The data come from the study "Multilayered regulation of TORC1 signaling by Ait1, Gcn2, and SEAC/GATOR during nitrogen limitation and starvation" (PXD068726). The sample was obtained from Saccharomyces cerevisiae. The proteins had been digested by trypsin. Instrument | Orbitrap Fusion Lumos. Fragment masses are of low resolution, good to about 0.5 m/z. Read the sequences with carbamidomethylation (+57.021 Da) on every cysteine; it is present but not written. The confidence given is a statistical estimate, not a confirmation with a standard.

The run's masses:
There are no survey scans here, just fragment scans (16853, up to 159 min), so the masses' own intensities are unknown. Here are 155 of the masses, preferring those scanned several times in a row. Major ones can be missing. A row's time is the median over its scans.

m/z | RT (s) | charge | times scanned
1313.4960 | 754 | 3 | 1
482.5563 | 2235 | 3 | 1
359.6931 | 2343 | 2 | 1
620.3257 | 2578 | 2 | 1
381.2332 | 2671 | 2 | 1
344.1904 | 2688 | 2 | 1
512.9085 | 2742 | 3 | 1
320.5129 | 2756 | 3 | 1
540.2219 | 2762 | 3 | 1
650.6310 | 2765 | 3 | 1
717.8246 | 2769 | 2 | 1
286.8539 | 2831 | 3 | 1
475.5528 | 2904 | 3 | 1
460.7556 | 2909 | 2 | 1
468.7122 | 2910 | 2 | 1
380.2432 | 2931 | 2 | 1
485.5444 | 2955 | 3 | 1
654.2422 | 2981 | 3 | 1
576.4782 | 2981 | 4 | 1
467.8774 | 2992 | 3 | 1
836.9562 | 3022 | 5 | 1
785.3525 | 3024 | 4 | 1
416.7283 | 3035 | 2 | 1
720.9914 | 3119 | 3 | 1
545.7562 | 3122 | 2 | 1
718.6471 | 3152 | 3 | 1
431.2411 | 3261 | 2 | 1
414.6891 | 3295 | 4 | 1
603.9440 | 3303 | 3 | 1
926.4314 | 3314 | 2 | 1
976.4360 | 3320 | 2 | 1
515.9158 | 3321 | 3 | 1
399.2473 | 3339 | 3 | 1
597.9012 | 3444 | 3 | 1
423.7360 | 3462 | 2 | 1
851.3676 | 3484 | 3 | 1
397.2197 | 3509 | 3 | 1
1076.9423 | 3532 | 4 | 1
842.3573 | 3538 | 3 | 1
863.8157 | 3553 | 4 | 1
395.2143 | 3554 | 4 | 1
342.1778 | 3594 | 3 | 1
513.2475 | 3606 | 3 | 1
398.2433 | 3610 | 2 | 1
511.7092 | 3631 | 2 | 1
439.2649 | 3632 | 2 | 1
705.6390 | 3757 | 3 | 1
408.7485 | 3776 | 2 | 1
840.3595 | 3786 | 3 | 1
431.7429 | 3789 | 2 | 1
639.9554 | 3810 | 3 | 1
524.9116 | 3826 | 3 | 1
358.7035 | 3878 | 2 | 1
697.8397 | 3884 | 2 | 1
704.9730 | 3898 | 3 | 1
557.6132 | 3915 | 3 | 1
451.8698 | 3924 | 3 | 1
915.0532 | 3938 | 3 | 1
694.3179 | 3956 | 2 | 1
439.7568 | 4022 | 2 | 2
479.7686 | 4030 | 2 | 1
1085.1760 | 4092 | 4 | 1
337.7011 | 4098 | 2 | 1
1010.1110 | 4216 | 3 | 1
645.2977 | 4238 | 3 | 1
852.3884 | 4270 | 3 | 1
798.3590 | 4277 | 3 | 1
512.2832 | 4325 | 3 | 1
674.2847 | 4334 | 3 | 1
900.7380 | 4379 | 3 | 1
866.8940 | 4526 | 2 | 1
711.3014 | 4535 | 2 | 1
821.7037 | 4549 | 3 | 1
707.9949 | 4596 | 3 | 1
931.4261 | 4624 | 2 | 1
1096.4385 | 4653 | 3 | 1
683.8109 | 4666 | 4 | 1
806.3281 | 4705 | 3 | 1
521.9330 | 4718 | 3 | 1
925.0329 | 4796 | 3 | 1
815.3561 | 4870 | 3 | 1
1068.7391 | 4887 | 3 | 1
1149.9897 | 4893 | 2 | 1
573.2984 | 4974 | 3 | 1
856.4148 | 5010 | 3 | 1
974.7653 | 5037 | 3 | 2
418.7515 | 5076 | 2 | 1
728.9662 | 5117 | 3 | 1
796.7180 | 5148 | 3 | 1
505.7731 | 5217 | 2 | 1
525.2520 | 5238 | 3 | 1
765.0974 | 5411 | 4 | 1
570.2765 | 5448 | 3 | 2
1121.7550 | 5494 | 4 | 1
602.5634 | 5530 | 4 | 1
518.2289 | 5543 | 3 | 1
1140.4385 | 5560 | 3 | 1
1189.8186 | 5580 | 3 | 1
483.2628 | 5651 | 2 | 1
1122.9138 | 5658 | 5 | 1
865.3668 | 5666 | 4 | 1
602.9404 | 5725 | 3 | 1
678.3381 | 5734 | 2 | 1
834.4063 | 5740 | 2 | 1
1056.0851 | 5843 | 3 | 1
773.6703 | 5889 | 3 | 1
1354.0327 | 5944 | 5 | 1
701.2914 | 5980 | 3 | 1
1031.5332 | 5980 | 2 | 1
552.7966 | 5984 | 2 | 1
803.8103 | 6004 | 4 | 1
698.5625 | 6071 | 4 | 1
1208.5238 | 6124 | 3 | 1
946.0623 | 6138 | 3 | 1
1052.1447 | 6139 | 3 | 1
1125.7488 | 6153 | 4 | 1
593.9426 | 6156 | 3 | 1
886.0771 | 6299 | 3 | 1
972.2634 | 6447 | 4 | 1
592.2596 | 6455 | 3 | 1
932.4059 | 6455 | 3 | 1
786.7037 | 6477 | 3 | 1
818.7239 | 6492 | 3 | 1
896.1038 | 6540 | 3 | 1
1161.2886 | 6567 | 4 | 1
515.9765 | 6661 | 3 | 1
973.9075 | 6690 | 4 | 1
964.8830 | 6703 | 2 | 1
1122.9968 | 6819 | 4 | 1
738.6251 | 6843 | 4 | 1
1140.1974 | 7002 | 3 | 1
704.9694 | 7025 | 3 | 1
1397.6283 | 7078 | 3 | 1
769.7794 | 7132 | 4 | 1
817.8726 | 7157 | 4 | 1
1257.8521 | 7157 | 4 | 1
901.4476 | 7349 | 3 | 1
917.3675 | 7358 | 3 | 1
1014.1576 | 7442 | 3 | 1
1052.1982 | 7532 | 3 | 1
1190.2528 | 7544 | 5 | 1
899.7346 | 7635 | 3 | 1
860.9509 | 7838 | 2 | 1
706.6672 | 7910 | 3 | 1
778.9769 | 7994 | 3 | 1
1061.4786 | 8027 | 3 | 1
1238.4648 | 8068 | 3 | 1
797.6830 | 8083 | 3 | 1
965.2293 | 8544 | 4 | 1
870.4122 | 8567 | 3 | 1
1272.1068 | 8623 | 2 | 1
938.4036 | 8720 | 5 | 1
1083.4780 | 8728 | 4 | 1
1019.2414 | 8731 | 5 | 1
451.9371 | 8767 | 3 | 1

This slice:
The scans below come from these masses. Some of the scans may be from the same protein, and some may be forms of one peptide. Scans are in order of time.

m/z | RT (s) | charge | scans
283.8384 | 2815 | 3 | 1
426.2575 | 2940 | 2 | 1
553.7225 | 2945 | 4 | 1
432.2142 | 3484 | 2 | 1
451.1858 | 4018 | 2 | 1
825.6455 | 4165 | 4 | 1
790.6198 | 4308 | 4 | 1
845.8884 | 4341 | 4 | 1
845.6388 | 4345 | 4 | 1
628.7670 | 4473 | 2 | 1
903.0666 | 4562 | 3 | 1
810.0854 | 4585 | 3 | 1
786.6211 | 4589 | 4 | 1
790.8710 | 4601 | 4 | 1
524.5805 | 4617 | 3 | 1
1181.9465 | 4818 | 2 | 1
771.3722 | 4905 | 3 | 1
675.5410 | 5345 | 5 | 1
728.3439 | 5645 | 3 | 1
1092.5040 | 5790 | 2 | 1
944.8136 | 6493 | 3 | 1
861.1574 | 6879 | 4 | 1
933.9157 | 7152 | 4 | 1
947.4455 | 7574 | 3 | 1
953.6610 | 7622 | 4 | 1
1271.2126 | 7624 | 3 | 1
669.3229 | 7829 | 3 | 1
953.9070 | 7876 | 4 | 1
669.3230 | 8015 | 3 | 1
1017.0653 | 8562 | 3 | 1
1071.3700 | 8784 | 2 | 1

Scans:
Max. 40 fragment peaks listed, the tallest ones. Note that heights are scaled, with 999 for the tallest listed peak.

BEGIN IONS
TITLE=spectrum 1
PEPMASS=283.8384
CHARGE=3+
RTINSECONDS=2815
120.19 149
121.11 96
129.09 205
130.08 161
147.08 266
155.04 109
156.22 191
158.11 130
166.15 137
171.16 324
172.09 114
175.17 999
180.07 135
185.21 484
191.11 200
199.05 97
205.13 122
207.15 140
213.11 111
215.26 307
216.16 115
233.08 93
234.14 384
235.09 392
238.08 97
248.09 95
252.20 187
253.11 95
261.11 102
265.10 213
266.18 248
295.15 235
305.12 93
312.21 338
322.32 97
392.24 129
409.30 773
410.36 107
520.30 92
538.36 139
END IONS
Peptide: VVIEPHR
ID confidence: 98%
Protein: rRNA 2'-O-methyltransferase fibrillarin (NOP1, P15646)
Peak identities: y1-NH3 (158.11) | a2 (171.16) | y1 (175.17) | y2-NH3 (295.15) | y2 (312.21) | y3-NH3 (392.24) | y3 (409.30) | y3 M+1 (410.36) | b5-H2O or y4-H2O (520.30) | y4 or b5 (538.36)

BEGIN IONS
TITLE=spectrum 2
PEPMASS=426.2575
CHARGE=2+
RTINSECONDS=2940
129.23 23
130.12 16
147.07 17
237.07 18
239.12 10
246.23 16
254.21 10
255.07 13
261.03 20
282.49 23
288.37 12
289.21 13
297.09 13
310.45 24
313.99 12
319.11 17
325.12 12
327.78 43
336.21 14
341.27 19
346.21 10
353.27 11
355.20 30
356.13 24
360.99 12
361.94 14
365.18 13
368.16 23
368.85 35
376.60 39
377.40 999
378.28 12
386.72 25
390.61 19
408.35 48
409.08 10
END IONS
Peptide: TFQLSKK
ID confidence: 30%
Protein: F-box protein SKP2 (SKP2, P42843), if the peptide is right
Peak identities: b3 (377.40) | b3 M+1 (378.28)

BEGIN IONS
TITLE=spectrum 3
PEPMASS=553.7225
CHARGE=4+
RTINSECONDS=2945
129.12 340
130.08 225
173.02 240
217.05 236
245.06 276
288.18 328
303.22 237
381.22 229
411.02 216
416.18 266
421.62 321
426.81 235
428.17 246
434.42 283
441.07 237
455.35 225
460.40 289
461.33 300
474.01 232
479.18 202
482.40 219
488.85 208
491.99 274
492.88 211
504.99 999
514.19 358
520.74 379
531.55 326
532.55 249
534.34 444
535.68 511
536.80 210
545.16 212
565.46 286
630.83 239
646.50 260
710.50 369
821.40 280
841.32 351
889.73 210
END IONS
Peptide: DGDEDDEDEENKEEEMRK
ID confidence: 90%
Protein: Ribosomal RNA-processing protein 1 (RRP1, P35178)
Peak identities: y1-H2O (129.12) | b2 (173.02) | b3 (288.18) | y2 (303.22) | y3 (434.42) | b5-H2O (514.19) | y6 (821.40) | y13^2+ (841.32) | b15^2+ or y14-H2O^2+ (889.73)

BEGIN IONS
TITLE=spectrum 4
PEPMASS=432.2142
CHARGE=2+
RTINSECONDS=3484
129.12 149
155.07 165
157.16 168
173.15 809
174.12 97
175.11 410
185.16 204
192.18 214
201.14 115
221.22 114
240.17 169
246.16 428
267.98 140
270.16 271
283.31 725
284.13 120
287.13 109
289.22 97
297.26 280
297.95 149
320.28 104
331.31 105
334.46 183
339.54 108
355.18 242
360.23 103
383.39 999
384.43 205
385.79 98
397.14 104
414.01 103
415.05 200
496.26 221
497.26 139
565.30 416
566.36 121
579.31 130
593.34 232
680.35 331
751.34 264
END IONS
Peptide: SLS(ph)LHAR
ID confidence: 99%
Protein: BNI1-related protein 1 (BNR1, P40450)
Peak identities: y1-H2O (157.16) | a2 (173.15) | y1 (175.11) | b2 (201.14) | y2 (246.16) | b3-H3PO4 (270.16) | y5-H3PO4^2+ (283.31) | parent-H3PO4^2+ (383.39) | y4 (496.26) | y5-H3PO4 (565.30) | y5-H3PO4 M+1 (566.36)

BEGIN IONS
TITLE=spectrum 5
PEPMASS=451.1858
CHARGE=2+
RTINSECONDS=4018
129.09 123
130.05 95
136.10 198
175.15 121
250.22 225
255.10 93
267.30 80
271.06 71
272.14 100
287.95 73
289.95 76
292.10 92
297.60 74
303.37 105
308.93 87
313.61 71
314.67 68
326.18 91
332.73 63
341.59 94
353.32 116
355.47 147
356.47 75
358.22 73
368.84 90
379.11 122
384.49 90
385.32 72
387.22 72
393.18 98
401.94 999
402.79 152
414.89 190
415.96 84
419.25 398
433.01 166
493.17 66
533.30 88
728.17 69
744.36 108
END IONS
Peptide: SS(ph)NNPFR
ID confidence: 35%
Alternatives: S(ph)SNNPFR 20%
Protein: Flippase kinase 1 (FPK1, P53739) (or a close relative), if the peptide is right
Peak identities (best match): y1 (175.15) | b2 (255.10) | y4^2+ (267.30) | b3-H3PO4 (271.06) | parent-H3PO4^2+ (401.94) | y3 (419.25) | y4 (533.30)

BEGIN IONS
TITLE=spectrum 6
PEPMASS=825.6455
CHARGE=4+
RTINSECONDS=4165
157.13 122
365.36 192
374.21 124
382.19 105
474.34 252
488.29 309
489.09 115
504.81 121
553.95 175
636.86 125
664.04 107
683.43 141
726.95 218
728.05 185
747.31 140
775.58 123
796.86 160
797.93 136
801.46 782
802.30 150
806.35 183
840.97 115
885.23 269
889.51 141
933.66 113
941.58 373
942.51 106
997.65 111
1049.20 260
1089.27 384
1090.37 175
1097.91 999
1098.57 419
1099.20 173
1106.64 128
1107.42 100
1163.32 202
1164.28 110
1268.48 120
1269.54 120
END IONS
Peptide: RRS(ph)PSTPIMPSQNSNNSSSTSAIRPNNYR
ID confidence: 70%
Alternatives: RRSPST(ph)PIMPSQNSNNSSSTSAIRPNNYR 15%; RRSPS(ph)TPIMPSQNSNNSSSTSAIRPNNYR 5%
Protein: Flippase kinase 1 (FPK1, P53739)
Peak identities (best match): y1-H2O or b2^2+ (157.13) | b3-H3PO4 (382.19) | b8^2+ (488.29) | b9-H3PO4^2+ (504.81) | b9^2+ (553.95) | y12^2+ (683.43) | y13^2+ (726.95) | b6-H2O (747.31) | parent-H3PO4^4+ (801.46) | y15^2+ (840.97) | y17^2+ (941.58) | y19^2+ (1049.20) | y20^2+ (1097.91) | b9 (1106.64) | y21^2+ (1163.32) | y23^2+ (1268.48)

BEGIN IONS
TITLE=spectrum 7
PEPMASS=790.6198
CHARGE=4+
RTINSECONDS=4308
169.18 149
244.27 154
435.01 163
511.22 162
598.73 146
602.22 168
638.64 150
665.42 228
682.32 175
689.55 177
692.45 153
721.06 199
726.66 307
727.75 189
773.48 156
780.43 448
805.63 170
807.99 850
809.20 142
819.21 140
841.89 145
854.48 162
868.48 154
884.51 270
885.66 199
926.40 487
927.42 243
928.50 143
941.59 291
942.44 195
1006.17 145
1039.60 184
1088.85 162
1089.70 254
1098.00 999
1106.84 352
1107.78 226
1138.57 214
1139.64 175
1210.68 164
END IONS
Peptide: RSPST(ph)PIM(ox)PSQNSNNSSSTSAIRPNNYR
ID confidence: 50%
Alternatives: RSPS(ph)TPIM(ox)PSQNSNNSSSTSAIRPNNYR 20%; RS(ph)PSTPIM(ox)PSQNSNNSSSTSAIRPNNYR 15%
Protein: Flippase kinase 1 (FPK1, P53739)
Peak identities (best match): b2 (244.27) | b8-H3PO4^2+ (435.01) | b5-H3PO4 (511.22) | b15-H3PO4^2+ (805.63) | b15^2+ (854.48) | b8-H3PO4 (868.48) | y16^2+ (884.51) | b17^2+ or y17^2+ (941.59) | y20^2+ (1098.00)

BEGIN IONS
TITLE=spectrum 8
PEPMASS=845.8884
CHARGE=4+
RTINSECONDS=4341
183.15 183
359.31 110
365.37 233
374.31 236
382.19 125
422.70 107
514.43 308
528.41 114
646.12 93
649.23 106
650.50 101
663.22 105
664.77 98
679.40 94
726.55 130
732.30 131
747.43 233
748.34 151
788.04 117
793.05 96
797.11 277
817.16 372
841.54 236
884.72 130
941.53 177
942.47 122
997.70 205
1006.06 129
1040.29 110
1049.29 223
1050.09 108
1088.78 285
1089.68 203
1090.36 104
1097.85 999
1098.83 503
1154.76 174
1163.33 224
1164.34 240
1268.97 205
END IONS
Peptide: RRS(ph)PST(ph)PIMPSQNSNNSSSTSAIRPNNYR as its M+1 isotope
ID confidence: 60%
Alternatives: RRS(ph)PS(ph)TPIMPSQNSNNSSSTSAIRPNNYR as its M+1 isotope 20%
Protein: Flippase kinase 1 (FPK1, P53739)
Peak identities (best match): b6-H3PO4^2+ (374.31) | b3-H3PO4 (382.19) | b7-H3PO4^2+ (422.70) | b8^2+ (528.41) | y5 (663.22) | y20^3+ (732.30) | b6-H3PO4 (747.43) | b21^3+ (793.05) | b22^3+ (817.16) | y16^2+ (884.72) | y17^2+ (941.53) | y19^2+ (1049.29) | y9 (1090.36) | y20^2+ (1097.85) | y21^2+ (1163.33)

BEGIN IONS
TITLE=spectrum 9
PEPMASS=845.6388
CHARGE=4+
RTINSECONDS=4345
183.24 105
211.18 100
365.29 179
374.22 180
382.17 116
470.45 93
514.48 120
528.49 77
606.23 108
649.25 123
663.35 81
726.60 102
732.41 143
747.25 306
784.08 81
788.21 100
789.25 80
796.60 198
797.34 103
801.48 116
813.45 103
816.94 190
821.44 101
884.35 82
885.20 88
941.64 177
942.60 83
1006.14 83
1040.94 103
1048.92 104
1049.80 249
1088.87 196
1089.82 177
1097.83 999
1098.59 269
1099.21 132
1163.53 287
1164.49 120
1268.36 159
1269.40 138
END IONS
Peptide: RRS(ph)PST(ph)PIMPSQNSNNSSSTSAIRPNNYR
ID confidence: 70%
Alternatives: RRS(ph)PS(ph)TPIMPSQNSNNSSSTSAIRPNNYR 15%; RRSPS(ph)T(ph)PIMPSQNSNNSSSTSAIRPNNYR 5%
Protein: Flippase kinase 1 (FPK1, P53739)
Peak identities (best match): b6-H3PO4^2+ (374.22) | b3-H3PO4 (382.17) | b8^2+ (528.49) | y5 (663.35) | y20^3+ (732.41) | b6-H3PO4 (747.25) | y14^2+ (784.08) | b14-H3PO4^2+ or y6-H2O (801.48) | y22^3+ (813.45) | b22^3+ (816.94) | parent-H3PO4^4+ (821.44) | y16^2+ (884.35) | y17^2+ (941.64) | y19^2+ (1048.92) | y20^2+ (1097.83) | y21^2+ (1163.53) | y23^2+ (1268.36)

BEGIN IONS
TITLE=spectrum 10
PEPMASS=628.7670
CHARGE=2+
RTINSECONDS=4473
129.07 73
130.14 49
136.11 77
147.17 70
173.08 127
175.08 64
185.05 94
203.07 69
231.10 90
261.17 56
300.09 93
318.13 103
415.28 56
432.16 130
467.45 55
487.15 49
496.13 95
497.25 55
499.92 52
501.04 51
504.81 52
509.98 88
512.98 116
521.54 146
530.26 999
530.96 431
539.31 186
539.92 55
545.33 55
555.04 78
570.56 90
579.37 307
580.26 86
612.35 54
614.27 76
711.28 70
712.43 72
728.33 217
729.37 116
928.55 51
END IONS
Peptide: DDSINS(ph)LGNNK
ID confidence: 95%
Protein: Putative flavin carrier protein 3 (FLC3, P53121)
Peak identities: y1-H2O (129.07) | y1 (147.17) | a2 (203.07) | b2 (231.10) | y2 (261.17) | b3-H2O (300.09) | b3 (318.13) | y4-NH3 (415.28) | y4 (432.16) | parent-H3PO4^2+ (579.37) | y7-H3PO4 (728.33) | y7-H3PO4 M+1 (729.37) | y9-H3PO4 (928.55)

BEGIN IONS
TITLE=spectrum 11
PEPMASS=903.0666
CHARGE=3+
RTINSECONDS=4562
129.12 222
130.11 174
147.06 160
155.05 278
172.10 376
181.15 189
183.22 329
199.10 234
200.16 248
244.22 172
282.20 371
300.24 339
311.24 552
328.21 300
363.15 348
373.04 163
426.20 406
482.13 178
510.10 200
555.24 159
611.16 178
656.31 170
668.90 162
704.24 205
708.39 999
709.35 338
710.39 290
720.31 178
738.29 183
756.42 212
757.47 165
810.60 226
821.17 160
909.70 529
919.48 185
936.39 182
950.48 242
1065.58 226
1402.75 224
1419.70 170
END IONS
Peptide: QAQDETTPTTVTSS(ph)DDNKPTFSEK
ID confidence: 35%
Alternatives: QAQDETTPTTVTS(ph)SDDNKPTFSEK 30%; QAQDETT(ph)PTTVTSSDDNKPTFSEK 5%; QAQDETTPTTVT(ph)SSDDNKPTFSEK 5%
Protein: Putative flavin carrier protein 3 (FLC3, P53121), if the peptide is right
Peak identities (best match): y1-H2O (129.12) | y1 (147.06) | a2 (172.10) | b2 (200.16) | a3 (300.24) | b3-NH3 (311.24) | b3 (328.21) | y3 (363.15) | b4-NH3 (426.20) | b5-NH3 (555.24) | b6-NH3 (656.31) | y12-H3PO4^2+ (668.90) | y6 (708.39) | y6 M+1 (709.35) | b17^2+ (936.39) | y8 (950.48) | y9 (1065.58)

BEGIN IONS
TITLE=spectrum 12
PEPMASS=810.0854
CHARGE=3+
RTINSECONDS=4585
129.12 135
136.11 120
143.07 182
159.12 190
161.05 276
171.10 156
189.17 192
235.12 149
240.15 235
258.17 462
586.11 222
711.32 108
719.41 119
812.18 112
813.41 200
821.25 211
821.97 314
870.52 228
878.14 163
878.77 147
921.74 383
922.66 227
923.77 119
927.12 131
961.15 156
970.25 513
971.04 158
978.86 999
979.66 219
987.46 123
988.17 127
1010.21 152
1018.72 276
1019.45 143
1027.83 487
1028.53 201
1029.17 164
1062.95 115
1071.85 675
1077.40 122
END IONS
Peptide: STSVNSLNTTSLASRRS(ph)PLQTK
ID confidence: 55%
Alternatives: STSVNSLNTTSLASRRSPLQT(ph)K 30%
Protein: Vacuolar fusion protein MON1 (MON1, P53129)
Peak identities (best match): y1-H2O (129.12) | a2 (161.05) | b2-H2O (171.10) | b2 (189.17) | b3-H2O (258.17) | y14^2+ (813.41) | y15^2+ (870.52) | y16-H3PO4^2+ (878.14) | y16^2+ (927.12) | b18^2+ or y17^2+ (970.25) | y18-H3PO4^2+ (978.86) | b10-H2O (987.46) | y18^2+ (1027.83) | y20-H3PO4^2+ (1071.85) | y19^2+ (1077.40)

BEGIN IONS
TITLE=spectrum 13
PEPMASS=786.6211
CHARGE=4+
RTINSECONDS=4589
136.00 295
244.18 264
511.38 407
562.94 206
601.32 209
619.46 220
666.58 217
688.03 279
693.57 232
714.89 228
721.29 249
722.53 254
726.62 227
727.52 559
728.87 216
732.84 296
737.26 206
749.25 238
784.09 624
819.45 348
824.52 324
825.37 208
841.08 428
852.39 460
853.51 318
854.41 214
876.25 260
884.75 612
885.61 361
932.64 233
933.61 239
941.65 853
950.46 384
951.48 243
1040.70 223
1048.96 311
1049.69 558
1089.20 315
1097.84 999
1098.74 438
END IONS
Peptide: RSPST(ph)PIMPSQNSNNSSSTSAIRPNNYR
ID confidence: 55%
Alternatives: RSPS(ph)TPIMPSQNSNNSSSTSAIRPNNYR 25%; RS(ph)PSTPIMPSQNSNNSSSTSAIRPNNYR 10%
Protein: Flippase kinase 1 (FPK1, P53739)
Peak identities (best match): imm(Y) (136.00) | b2 (244.18) | b5-H3PO4 (511.38) | b7-H3PO4 (721.29) | y14^2+ (784.09) | y6 or b7 (819.45) | y15^2+ or b16-H3PO4^2+ (841.08) | b8-H3PO4 (852.39) | b8-H3PO4 M+1 (853.51) | y16^2+ or b17-H3PO4^2+ (884.75) | y7 (932.64) | b17^2+ (933.61) | y17^2+ (941.65) | b8 (950.46) | b8 M+1 (951.48) | y19^2+ (1048.96) | y20^2+ (1097.84)

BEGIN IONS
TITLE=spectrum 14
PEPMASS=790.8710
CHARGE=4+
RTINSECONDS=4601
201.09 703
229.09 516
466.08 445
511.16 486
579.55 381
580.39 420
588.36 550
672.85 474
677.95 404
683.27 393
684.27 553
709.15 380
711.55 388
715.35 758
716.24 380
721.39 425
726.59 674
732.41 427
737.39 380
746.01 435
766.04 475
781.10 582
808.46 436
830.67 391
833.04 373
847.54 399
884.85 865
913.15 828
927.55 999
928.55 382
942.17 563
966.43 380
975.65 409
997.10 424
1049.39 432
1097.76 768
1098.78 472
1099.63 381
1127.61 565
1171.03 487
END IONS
Peptide: RS(ph)PSTPIM(ox)PSQNSNNSSSTSAIRPNNYR as its M+1 isotope
ID confidence: 30%
Alternatives: RSPST(ph)PIM(ox)PSQNSNNSSSTSAIRPNNYR as its M+1 isotope 20%; RSPS(ph)TPIM(ox)PSQNSNNSSSTSAIRPNNYR as its M+1 isotope 10%
Protein: Flippase kinase 1 (FPK1, P53739), if the peptide is right
Peak identities (best match): b7-H3PO4 (721.39) | parent-H3PO4^4+ (766.04) | y16^2+ or y24^3+ (884.85) | b8 (966.43) | y19^2+ (1049.39) | y20^2+ (1097.76) | y21^2+ or b22^2+ (1171.03)

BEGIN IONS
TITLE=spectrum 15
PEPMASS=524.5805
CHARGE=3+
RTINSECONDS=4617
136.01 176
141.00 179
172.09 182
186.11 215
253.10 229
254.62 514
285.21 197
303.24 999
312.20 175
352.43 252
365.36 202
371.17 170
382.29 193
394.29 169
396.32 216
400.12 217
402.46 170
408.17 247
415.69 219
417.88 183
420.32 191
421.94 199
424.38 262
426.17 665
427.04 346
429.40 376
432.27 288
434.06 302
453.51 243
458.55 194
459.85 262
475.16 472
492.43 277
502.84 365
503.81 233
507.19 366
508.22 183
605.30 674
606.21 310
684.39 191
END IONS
Peptide: GGAGNIFHDPHLT(ph)R
ID confidence: 90%
Protein: Protein PAR32 (PAR32, Q12515)
Peak identities: b3 (186.11) | y5^2+ (352.43) | y3-H3PO4 (371.17) | y7-H3PO4^2+ (429.40) | b13-H3PO4^3+ (434.06) | y8-H3PO4^2+ (502.84) | y5-H3PO4 (605.30)

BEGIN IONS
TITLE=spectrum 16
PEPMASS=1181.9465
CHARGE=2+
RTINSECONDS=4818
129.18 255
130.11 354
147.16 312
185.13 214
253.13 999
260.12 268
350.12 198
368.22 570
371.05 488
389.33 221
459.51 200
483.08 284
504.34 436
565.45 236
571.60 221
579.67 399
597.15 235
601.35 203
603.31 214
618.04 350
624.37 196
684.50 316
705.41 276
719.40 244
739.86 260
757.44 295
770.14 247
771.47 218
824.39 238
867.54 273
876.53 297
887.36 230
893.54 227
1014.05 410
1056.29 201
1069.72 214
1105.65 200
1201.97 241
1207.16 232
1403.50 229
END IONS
Peptide: DHDDNSDY(ph)ESNDTGVNDELK as its M+1 isotope
ID confidence: 35%
Alternatives: DHDDNS(ph)DYESNDTGVNDELK as its M+1 isotope 25%; DHDDNSDYESNDT(ph)GVNDELK as its M+1 isotope 25%; DHDDNSDYES(ph)NDTGVNDELK as its M+1 isotope 15%
Protein: Putative flavin carrier protein 3 (FLC3, P53121)
Peak identities (best match): y1-H2O (129.18) | y1-NH3 (130.11) | y1 (147.16) | b2 (253.13) | y2 (260.12) | b3-H2O (350.12) | b3 (368.22) | y3 (389.33) | b4 (483.08) | y4 (504.34) | b5 (597.15) | y5-NH3 (601.35) | y5 (618.04) | b6 (684.50) | y7-NH3 (757.44) | a7 (771.47)

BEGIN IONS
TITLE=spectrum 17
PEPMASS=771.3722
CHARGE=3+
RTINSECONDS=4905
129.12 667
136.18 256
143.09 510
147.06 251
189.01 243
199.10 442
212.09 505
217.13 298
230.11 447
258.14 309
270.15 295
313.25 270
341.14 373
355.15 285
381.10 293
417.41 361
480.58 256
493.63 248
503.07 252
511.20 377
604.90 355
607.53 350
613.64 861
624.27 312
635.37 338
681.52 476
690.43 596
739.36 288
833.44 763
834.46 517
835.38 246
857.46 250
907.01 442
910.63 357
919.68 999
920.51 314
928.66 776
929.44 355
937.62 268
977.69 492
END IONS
Peptide: AASEPN(deam)GLQLAS(ph)ATSPTSSSARK
ID confidence: 85%
Protein: Flippase kinase 1 (FPK1, P53739)
Peak identities: y1-H2O (129.12) | b2 (143.09) | y1 (147.06) | b3-H2O (212.09) | b3 (230.11) | b4-H2O (341.14) | y8^2+ (417.41) | y6 (635.37) | y8 (833.44) | y8 M+1 (834.46) | y9 (920.51) | y19-H3PO4^2+ or y18^2+ (928.66) | y19^2+ (977.69)

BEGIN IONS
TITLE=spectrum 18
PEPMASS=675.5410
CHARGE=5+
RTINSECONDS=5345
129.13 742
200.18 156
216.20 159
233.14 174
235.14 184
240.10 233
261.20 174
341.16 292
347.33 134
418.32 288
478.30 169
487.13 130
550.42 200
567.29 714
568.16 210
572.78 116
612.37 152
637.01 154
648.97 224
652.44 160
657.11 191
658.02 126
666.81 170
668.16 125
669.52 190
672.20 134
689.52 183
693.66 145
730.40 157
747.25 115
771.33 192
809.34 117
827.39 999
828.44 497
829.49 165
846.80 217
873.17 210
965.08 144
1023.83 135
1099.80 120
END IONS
Peptide: QQT(ph)FPHNLTNLSRENLSTLGSKPYPGHTR
ID confidence: 30%
Alternatives: QQTFPHNLTNLSRENLS(ph)TLGSKPYPGHTR 20%; QQTFPHNLTNLS(ph)RENLSTLGSKPYPGHTR 15%; QQTFPHNLT(ph)NLSRENLSTLGSKPYPGHTR 10%
Protein: Putative flavin carrier protein 3 (FLC3, P53121), if the peptide is right
Peak identities (best match): b2^2+ (129.13) | b2-NH3 (240.10) | b7-H3PO4^2+ (418.32) | y8^2+ (478.30) | b4-H3PO4 (487.13) | y5 (567.29) | y5 M+1 (568.16) | parent-H2O^5+ (672.20) | y6 (730.40) | b13^2+ or y7-H2O (809.34) | y7 (827.39) | y7 M+1 (828.44) | y10 (1099.80)

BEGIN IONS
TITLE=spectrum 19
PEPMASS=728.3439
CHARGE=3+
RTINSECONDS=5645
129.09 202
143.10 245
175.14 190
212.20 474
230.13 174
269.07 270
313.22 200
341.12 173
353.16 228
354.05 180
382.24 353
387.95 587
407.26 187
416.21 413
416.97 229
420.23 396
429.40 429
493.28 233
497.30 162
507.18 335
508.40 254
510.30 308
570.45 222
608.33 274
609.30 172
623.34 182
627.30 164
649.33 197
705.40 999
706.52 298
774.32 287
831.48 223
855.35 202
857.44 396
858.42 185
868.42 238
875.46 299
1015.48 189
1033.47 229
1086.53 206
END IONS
Compared with scan 17, the neutral mass is about 129.08 Da lighter. Shared peaks include that scan's b2 and b3. Shifted by that mass, divided by the ion's charge: that scan's y8^2+ to 353.16 (y7^2+ here).
Peptide: AASEPNGLQLASATS(ph)PTSSSAR
ID confidence: 95%
Protein: Flippase kinase 1 (FPK1, P53739)
Peak identities: b2 (143.10) | y1 (175.14) | b3-H2O (212.20) | b3 (230.13) | b4-H2O (341.12) | y7^2+ (353.16) | y8-H3PO4^2+ (387.95) | y4 (420.23) | y5 (507.18) | b12^2+ (570.45) | y6 (608.33) | b7 (627.30) | y13-H2O^2+ (649.33) | y7 (705.40) | y7 M+1 (706.52) | y8-H3PO4 (774.32) | y8-NH3 (855.35) | b9 (868.42) | y9-H3PO4 (875.46) | y11-H3PO4 (1033.47)

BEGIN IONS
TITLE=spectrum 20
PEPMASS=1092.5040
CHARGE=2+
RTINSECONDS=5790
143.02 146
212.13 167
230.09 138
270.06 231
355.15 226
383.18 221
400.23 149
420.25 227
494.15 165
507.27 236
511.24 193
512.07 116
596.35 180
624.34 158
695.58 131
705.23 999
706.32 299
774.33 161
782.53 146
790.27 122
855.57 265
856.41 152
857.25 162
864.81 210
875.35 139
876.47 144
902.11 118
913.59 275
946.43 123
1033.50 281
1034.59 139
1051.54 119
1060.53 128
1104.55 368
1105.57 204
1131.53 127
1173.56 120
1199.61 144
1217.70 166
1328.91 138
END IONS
Compared with scan 19, the neutral mass is about 0.98 Da heavier. The peaks in common include scan 19's b2, b3, y4, y5 and y7.
Peptide: AASEPN(deam)GLQLASAT(ph)SPTSSSAR
ID confidence: 85%
Protein: Flippase kinase 1 (FPK1, P53739)
Peak identities: b2 (143.02) | b3-H2O (212.13) | b3 (230.09) | y4 (420.25) | y5 (507.27) | y7 (705.23) | y7 M+1 (706.32) | y8-H2O (774.33) | y17^2+ or y18-H3PO4^2+ (864.81) | y9-H3PO4 (875.35) | y18^2+ (913.59) | y10-H3PO4 (946.43) | y11-H3PO4 (1033.50) | y11-H3PO4 M+1 (1034.59) | y12-H3PO4 (1104.55) | y12-H3PO4 M+1 (1105.57) | y11 (1131.53) | y13-H3PO4 (1217.70)

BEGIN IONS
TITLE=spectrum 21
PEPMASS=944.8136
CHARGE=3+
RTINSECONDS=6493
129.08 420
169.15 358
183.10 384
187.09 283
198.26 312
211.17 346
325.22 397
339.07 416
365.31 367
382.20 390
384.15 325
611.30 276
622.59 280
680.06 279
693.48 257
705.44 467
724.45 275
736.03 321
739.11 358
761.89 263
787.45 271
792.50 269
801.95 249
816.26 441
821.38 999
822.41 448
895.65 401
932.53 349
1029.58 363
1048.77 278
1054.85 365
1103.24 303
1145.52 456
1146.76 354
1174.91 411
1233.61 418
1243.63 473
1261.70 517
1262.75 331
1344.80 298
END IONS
Peptide: TPNAVYREENSPIQSPVQPILSS(ph)PK as its M+1 isotope
ID confidence: 75%
Alternatives: TPNAVYREENSPIQSPVQPILS(ph)SPK as its M+1 isotope 15%
Protein: Inner kinetochore subunit AME1 (AME1, P38313)
Peak identities (best match): y1-H2O (129.08) | b4 (384.15) | y5 (611.30) | b12^2+ (680.06) | y6 (724.45) | y7 (821.38) | y7 M+1 (822.41) | b19^2+ (1054.85) | y10 (1145.52) | y20^2+ (1174.91) | b11 (1261.70) | b11 M+1 (1262.75)

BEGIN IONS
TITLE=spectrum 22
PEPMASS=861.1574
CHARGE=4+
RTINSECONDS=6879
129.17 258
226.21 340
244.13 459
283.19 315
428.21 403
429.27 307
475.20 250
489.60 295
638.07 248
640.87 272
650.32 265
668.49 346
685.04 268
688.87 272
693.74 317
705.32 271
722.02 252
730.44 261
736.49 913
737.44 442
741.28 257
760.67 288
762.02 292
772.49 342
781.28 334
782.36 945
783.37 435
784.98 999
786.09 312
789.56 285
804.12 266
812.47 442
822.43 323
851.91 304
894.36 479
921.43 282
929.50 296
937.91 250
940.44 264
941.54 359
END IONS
Peptide: KTS(ph)GS(ph)SNINDKIPGQSVPPPNSFFPQEPSPK
ID confidence: 15%
Alternatives: KT(ph)S(ph)GSSNINDKIPGQSVPPPNSFFPQEPSPK 10%; KT(ph)SGS(ph)SNINDKIPGQSVPPPNSFFPQEPSPK 10%; KTSGSS(ph)NINDKIPGQS(ph)VPPPNSFFPQEPSPK 10%
Protein: Flippase kinase 1 (FPK1, P53739), if the peptide is right
Peak identities (best match): y1-H2O (129.17) | y2-H2O (226.21) | y2 (244.13) | y4 (428.21) | y13^2+ (736.49) | y7 (782.36) | y7 M+1 (783.37) | y14^2+ (784.98) | b22^3+ (789.56) | b7-H2O (804.12) | y8 (929.50) | b17^2+ (937.91)

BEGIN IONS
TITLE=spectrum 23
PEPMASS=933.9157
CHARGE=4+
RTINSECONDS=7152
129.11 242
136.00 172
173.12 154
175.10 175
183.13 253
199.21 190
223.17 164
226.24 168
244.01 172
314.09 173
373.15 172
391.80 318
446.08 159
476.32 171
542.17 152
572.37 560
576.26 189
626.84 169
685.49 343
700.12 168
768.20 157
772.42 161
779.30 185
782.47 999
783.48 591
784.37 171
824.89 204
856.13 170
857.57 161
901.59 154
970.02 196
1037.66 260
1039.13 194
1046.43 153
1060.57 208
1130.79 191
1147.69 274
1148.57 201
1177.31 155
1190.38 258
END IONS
Peptide: SREAQS(ph)EESEDEESGSKEN(deam)GEPLSYDPLGNLIR
ID confidence: 80%
Protein: 18S rRNA aminocarboxypropyltransferase (TSR3, Q12094), if the peptide is right
Peak identities: imm(Y) (136.00) | y1 (175.10) | b2 (244.01) | b3 (373.15) | y7^2+ (391.80) | y5 (572.37) | y6 (685.49) | y14^2+ (772.42) | y7 (782.47) | y7 M+1 (783.48) | b19-H3PO4^2+ (1046.43) | y9 (1060.57) | y10 (1147.69) | y10 M+1 (1148.57)

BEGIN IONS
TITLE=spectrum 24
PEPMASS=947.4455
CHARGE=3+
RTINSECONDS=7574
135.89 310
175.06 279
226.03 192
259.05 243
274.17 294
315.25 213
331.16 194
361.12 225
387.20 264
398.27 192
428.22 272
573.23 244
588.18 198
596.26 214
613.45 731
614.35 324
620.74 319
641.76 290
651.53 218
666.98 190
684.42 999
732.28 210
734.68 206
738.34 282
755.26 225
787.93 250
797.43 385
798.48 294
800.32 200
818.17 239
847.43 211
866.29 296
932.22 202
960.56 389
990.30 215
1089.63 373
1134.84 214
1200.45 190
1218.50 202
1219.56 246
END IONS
Peptide: ICS(ph)DGFRTNSFVGTEEYIAPEVIR
ID confidence: 40%
Alternatives: ICSDGFRTNS(ph)FVGTEEYIAPEVIR 25%; ICSDGFRTNS(ph)FVGTEEYLAPEVIR 15%; ICSDGFRT(ph)NSFVGTEEYIAPEVIR 15%
Protein: Flippase kinase 1 (FPK1, P53739) (or a close relative)
Peak identities (best match): imm(Y) (135.89) | y1 (175.06) | b2 (274.17) | y3 (387.20) | y5-NH3 (596.26) | y5 (613.45) | y5 M+1 (614.35) | y6 (684.42) | a6 (732.28) | y13^2+ (738.34) | y7 (797.43) | y8 (960.56) | y9 (1089.63) | b10-H2O or y21^2+ (1200.45) | b10 or y10 (1218.50)

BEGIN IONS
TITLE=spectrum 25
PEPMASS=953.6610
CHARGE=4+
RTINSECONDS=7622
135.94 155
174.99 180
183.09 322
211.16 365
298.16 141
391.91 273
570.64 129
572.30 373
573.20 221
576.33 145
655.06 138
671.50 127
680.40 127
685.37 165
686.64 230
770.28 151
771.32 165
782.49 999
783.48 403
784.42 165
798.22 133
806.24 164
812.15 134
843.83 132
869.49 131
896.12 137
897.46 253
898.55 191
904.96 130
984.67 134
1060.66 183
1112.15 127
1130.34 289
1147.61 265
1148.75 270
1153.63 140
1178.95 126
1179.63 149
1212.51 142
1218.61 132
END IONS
Peptide: S(ph)REAQSEESEDEESGS(ph)KENGEPLSYDPLGNLIR
ID confidence: 10%
Alternatives: SREAQS(ph)EESEDEESGS(ph)KENGEPLSYDPLGNLIR 10%; S(ph)REAQSEESEDEES(ph)GSKENGEPLSYDPLGNLIR 10%; SREAQS(ph)EESEDEES(ph)GSKENGEPLSYDPLGNLIR 10%
Protein: 18S rRNA aminocarboxypropyltransferase (TSR3, Q12094), if the peptide is right
Peak identities (best match): imm(Y) (135.94) | y1 (174.99) | y7^2+ (391.91) | y5 (572.30) | b12-H3PO4^2+ (680.40) | y6 (685.37) | b7-H3PO4 (770.28) | y7 (782.49) | y7 M+1 (783.48) | y8 (897.46) | y9 (1060.66) | y10 (1147.61) | b21-H3PO4^2+ (1178.95)

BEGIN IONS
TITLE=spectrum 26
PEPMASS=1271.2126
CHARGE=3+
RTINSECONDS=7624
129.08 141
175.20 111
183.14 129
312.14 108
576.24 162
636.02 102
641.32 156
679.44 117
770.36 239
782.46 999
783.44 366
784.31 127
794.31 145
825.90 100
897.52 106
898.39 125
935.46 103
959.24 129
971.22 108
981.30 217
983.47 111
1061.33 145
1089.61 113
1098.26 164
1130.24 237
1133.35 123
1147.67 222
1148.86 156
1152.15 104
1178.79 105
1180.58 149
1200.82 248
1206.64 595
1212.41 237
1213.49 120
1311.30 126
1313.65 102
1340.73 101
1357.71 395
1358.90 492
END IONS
Peptide: S(ph)REAQSEESEDEES(ph)GSKENGEPLSYDPLGNLIR
ID confidence: 20%
Alternatives: S(ph)REAQSEESEDEESGS(ph)KENGEPLSYDPLGNLIR 15%; SREAQS(ph)EESEDEES(ph)GSKENGEPLSYDPLGNLIR 15%; SREAQS(ph)EESEDEESGS(ph)KENGEPLSYDPLGNLIR 15%
Protein: 18S rRNA aminocarboxypropyltransferase (TSR3, Q12094), if the peptide is right
Peak identities (best match): y1 (175.20) | b6-H3PO4 (641.32) | y12^2+ (679.44) | b7-H3PO4 (770.36) | y7 (782.46) | y7 M+1 (783.44) | y8 (897.52) | y10 (1147.67) | y10 M+1 (1148.86) | b11-NH3 (1311.30) | y12-NH3 (1340.73) | y12 (1357.71) | y25-H3PO4^2+ (1358.90)

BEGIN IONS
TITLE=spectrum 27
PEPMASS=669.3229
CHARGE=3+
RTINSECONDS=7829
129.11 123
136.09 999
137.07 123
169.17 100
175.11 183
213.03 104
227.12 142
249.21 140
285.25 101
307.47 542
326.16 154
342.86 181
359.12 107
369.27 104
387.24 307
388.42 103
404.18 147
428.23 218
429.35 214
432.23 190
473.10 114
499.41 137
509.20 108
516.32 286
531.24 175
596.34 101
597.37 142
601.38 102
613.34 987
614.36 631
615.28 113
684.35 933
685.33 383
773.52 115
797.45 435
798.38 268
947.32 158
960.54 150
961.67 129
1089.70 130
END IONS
Peptide: T(ph)NSFVGTEEYIAPEVIR as its M+1 isotope
ID confidence: 75%
Alternatives: TNS(ph)FVGTEEYIAPEVIR as its M+1 isotope 20%
Protein: Flippase kinase 1 (FPK1, P53739) (or a close relative)
Peak identities (best match): imm(Y) (136.09) | y1 (175.11) | y5^2+ (307.47) | y6^2+ (342.86) | y3-H2O (369.27) | y3 (387.24) | y3 M+1 (388.42) | b4-H3PO4 (432.23) | y4 (516.32) | b5-H3PO4 (531.24) | y5 (613.34) | y6 (684.35) | y6 M+1 (685.33) | y7 (797.45) | y7 M+1 (798.38) | b9-H3PO4 (947.32) | y8 (960.54) | y9 (1089.70)

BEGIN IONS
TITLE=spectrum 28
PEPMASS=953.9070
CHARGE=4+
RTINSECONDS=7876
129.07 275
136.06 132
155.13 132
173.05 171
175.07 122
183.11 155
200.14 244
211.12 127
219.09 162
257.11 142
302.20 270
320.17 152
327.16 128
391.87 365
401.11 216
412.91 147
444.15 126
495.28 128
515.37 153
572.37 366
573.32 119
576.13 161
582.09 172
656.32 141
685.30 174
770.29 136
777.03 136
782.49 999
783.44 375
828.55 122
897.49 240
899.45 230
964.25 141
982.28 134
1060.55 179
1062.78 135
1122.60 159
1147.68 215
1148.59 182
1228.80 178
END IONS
Peptide: SREAQS(ph)EESEDEESGS(ph)KEN(deam)GEPLSYDPLGNLIR
ID confidence: 80%
Alternatives: SREAQ(deam)S(ph)EESEDEESGS(ph)KENGEPLSYDPLGNLIR 10%
Protein: 18S rRNA aminocarboxypropyltransferase (TSR3, Q12094)
Peak identities (best match): imm(Y) (136.06) | y1 (175.07) | y7^2+ (391.87) | b4 (444.15) | y4 (515.37) | y5 (572.37) | y5 M+1 (573.32) | y6 (685.30) | y7 (782.49) | y7 M+1 (783.44) | y8 (897.49) | b8-H3PO4 (899.45) | y9 (1060.55) | y10 (1147.68) | y10 M+1 (1148.59) | b21^2+ (1228.80)

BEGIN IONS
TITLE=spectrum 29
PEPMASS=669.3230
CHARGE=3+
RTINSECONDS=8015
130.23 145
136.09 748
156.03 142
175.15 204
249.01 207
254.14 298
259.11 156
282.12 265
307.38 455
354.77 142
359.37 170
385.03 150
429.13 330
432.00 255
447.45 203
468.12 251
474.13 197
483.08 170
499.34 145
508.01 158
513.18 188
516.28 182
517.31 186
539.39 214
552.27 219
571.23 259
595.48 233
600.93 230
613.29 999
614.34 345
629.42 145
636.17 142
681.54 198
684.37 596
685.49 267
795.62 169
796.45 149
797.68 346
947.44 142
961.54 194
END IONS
Peptide: T(ph)NSFVGTEEYIAPEVIR as its M+1 isotope
ID confidence: 65%
Alternatives: TNS(ph)FVGTEEYIAPEVIR as its M+1 isotope 20%; T(ph)NSFVGTEEYLAPEVIR as its M+1 isotope 5%
Protein: Flippase kinase 1 (FPK1, P53739) (or a close relative)
Peak identities (best match): imm(Y) (136.09) | y1 (175.15) | y5^2+ (307.38) | b9-H3PO4^2+ (474.13) | y4-NH3 (499.34) | b4-NH3 (513.18) | y4 (516.28) | y10-H2O^2+ (600.93) | y5 (613.29) | y5 M+1 (614.34) | b5 (629.42) | y6 (684.37) | y6 M+1 (685.49) | y7 (797.68) | b9-H3PO4 (947.44)

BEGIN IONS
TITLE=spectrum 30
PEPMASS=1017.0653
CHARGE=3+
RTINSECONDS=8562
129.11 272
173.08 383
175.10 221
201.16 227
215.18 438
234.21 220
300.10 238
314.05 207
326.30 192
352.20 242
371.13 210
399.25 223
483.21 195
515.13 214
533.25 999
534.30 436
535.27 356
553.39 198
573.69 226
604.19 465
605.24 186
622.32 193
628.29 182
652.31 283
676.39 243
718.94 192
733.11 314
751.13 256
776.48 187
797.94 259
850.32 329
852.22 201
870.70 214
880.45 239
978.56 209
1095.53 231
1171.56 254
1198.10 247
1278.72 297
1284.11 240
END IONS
Peptide: SLDTEDDFDDCNSMTET(ph)LFEAPSDSK
ID confidence: 55%
Alternatives: SLDTEDDFDDCNSMT(ph)ETLFEAPSDSK 20%; SLDTEDDFDDCNS(ph)MTETLFEAPSDSK 10%
Protein: F-box protein SKP2 (SKP2, P42843)
Peak identities (best match): y1-H2O (129.11) | a2 (173.08) | y3^2+ (175.10) | b2 (201.16) | y2 (234.21) | b4-H2O (399.25) | y5-H2O (515.13) | y5 (533.25) | y5 M+1 (534.30) | y6 (604.19) | y6 M+1 (605.24) | y11^2+ (652.31) | y7 (733.11) | b7 (776.48) | y8 (880.45)

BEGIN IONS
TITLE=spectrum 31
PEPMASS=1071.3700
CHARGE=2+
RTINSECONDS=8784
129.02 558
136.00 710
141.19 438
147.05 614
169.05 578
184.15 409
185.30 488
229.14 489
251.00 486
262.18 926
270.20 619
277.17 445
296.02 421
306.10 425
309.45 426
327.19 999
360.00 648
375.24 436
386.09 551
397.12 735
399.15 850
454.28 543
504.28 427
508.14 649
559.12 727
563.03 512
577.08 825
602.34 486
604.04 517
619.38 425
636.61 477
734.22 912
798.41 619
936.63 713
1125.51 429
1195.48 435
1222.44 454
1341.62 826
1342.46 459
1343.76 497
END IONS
Peptide: AS(ph)ADDYFS(ph)DFEDDELDK
ID confidence: 50%
Alternatives: AS(ph)ADDY(ph)FSDFEDDELDK 45%
Protein: ATP-dependent DNA helicase MPH1 (MPH1, P40562)
Peak identities (best match): y1-H2O (129.02) | imm(Y) (136.00) | b2-H3PO4 (141.19) | y1 (147.05) | y2 (262.18) | b4-H3PO4 (327.19) | y3 (375.24) | y4 (504.28) | y5 (619.38) | y6 (734.22) | y9 (1125.51) | y11-H3PO4 (1341.62) | y11-H3PO4 M+1 (1342.46)

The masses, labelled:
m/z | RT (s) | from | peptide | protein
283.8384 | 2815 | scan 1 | VVIEPHR | NOP1
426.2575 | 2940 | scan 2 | TFQLSKK (only a guess) | SKP2, if the peptide is right
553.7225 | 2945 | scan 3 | DGDEDDEDEENKEEEMRK | RRP1
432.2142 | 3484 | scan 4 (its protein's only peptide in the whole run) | SLS(ph)LHAR | BNR1 (rests on one peptide)
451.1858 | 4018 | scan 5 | SS(ph)NNPFR (only a guess) | FPK1 (or a close relative), if the peptide is right
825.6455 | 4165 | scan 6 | RRS(ph)PSTPIMPSQNSNNSSSTSAIRPNNYR (site uncertain) | FPK1
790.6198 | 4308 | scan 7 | RSPST(ph)PIM(ox)PSQNSNNSSSTSAIRPNNYR (site uncertain) | FPK1
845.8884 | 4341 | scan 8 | RRS(ph)PST(ph)PIMPSQNSNNSSSTSAIRPNNYR as its M+1 isotope (site uncertain) | FPK1
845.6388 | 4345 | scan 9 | RRS(ph)PST(ph)PIMPSQNSNNSSSTSAIRPNNYR (site uncertain) | FPK1
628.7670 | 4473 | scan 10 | DDSINS(ph)LGNNK | FLC3
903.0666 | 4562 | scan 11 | QAQDETTPTTVTSS(ph)DDNKPTFSEK (only a guess) | FLC3, if the peptide is right
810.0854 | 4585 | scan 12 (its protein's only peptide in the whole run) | STSVNSLNTTSLASRRS(ph)PLQTK (site uncertain) | MON1 (rests on one peptide)
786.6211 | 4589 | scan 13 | RSPST(ph)PIMPSQNSNNSSSTSAIRPNNYR (site uncertain) | FPK1
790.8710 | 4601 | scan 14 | RS(ph)PSTPIM(ox)PSQNSNNSSSTSAIRPNNYR as its M+1 isotope (only a guess) | FPK1, if the peptide is right
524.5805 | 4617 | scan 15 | GGAGNIFHDPHLT(ph)R | PAR32
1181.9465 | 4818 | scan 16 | DHDDNSDY(ph)ESNDTGVNDELK as its M+1 isotope (site uncertain) | FLC3
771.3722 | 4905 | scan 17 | AASEPN(deam)GLQLAS(ph)ATSPTSSSARK | FPK1
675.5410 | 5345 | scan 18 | QQT(ph)FPHNLTNLSRENLSTLGSKPYPGHTR (only a guess) | FLC3, if the peptide is right
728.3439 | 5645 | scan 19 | AASEPNGLQLASATS(ph)PTSSSAR | FPK1
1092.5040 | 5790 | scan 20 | AASEPN(deam)GLQLASAT(ph)SPTSSSAR | FPK1
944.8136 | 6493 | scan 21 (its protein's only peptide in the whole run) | TPNAVYREENSPIQSPVQPILSS(ph)PK as its M+1 isotope (site uncertain) | AME1 (rests on one peptide)
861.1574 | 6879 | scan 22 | KTS(ph)GS(ph)SNINDKIPGQSVPPPNSFFPQEPSPK (only a guess) | FPK1, if the peptide is right
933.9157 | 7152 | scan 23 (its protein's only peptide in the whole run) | SREAQS(ph)EESEDEESGSKEN(deam)GEPLSYDPLGNLIR (uncertain) | TSR3, if the peptide is right (rests on one peptide)
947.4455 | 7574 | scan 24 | ICS(ph)DGFRTNSFVGTEEYIAPEVIR (site uncertain) | FPK1 (or a close relative)
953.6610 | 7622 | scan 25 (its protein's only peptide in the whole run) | S(ph)REAQSEESEDEESGS(ph)KENGEPLSYDPLGNLIR (only a guess) | TSR3, if the peptide is right (rests on one peptide)
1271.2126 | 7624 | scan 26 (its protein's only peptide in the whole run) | S(ph)REAQSEESEDEES(ph)GSKENGEPLSYDPLGNLIR (only a guess) | TSR3, if the peptide is right (rests on one peptide)
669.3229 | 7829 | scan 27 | T(ph)NSFVGTEEYIAPEVIR as its M+1 isotope (site uncertain) | FPK1 (or a close relative)
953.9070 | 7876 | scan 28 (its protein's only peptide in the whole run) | SREAQS(ph)EESEDEESGS(ph)KEN(deam)GEPLSYDPLGNLIR (uncertain) | TSR3 (rests on one peptide)
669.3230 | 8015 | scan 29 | T(ph)NSFVGTEEYIAPEVIR as its M+1 isotope (site uncertain) | FPK1 (or a close relative)
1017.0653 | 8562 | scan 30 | SLDTEDDFDDCNSMTET(ph)LFEAPSDSK (site uncertain) | SKP2
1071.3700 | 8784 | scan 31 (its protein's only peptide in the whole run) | AS(ph)ADDYFS(ph)DFEDDELDK (site uncertain) | MPH1 (rests on one peptide)

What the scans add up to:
- Scans 6, 7, 8, 9, 13, 17, 19, 20, 24, 27 and 29: 6 peptides of Flippase kinase 1 (FPK1, P53739). These scans cover residues 196-224, 412-434 and 667-690 of its 893 residues. 2 of the peptides could also come from a close relative. Scans 5, 14 and 22 may belong here too.
- Scans 10 and 16: 2 peptides of Putative flavin carrier protein 3 (FLC3, P53121). These scans cover residues 630-649 and 777-787 of its 802 residues. Scans 11 and 18 may belong here too.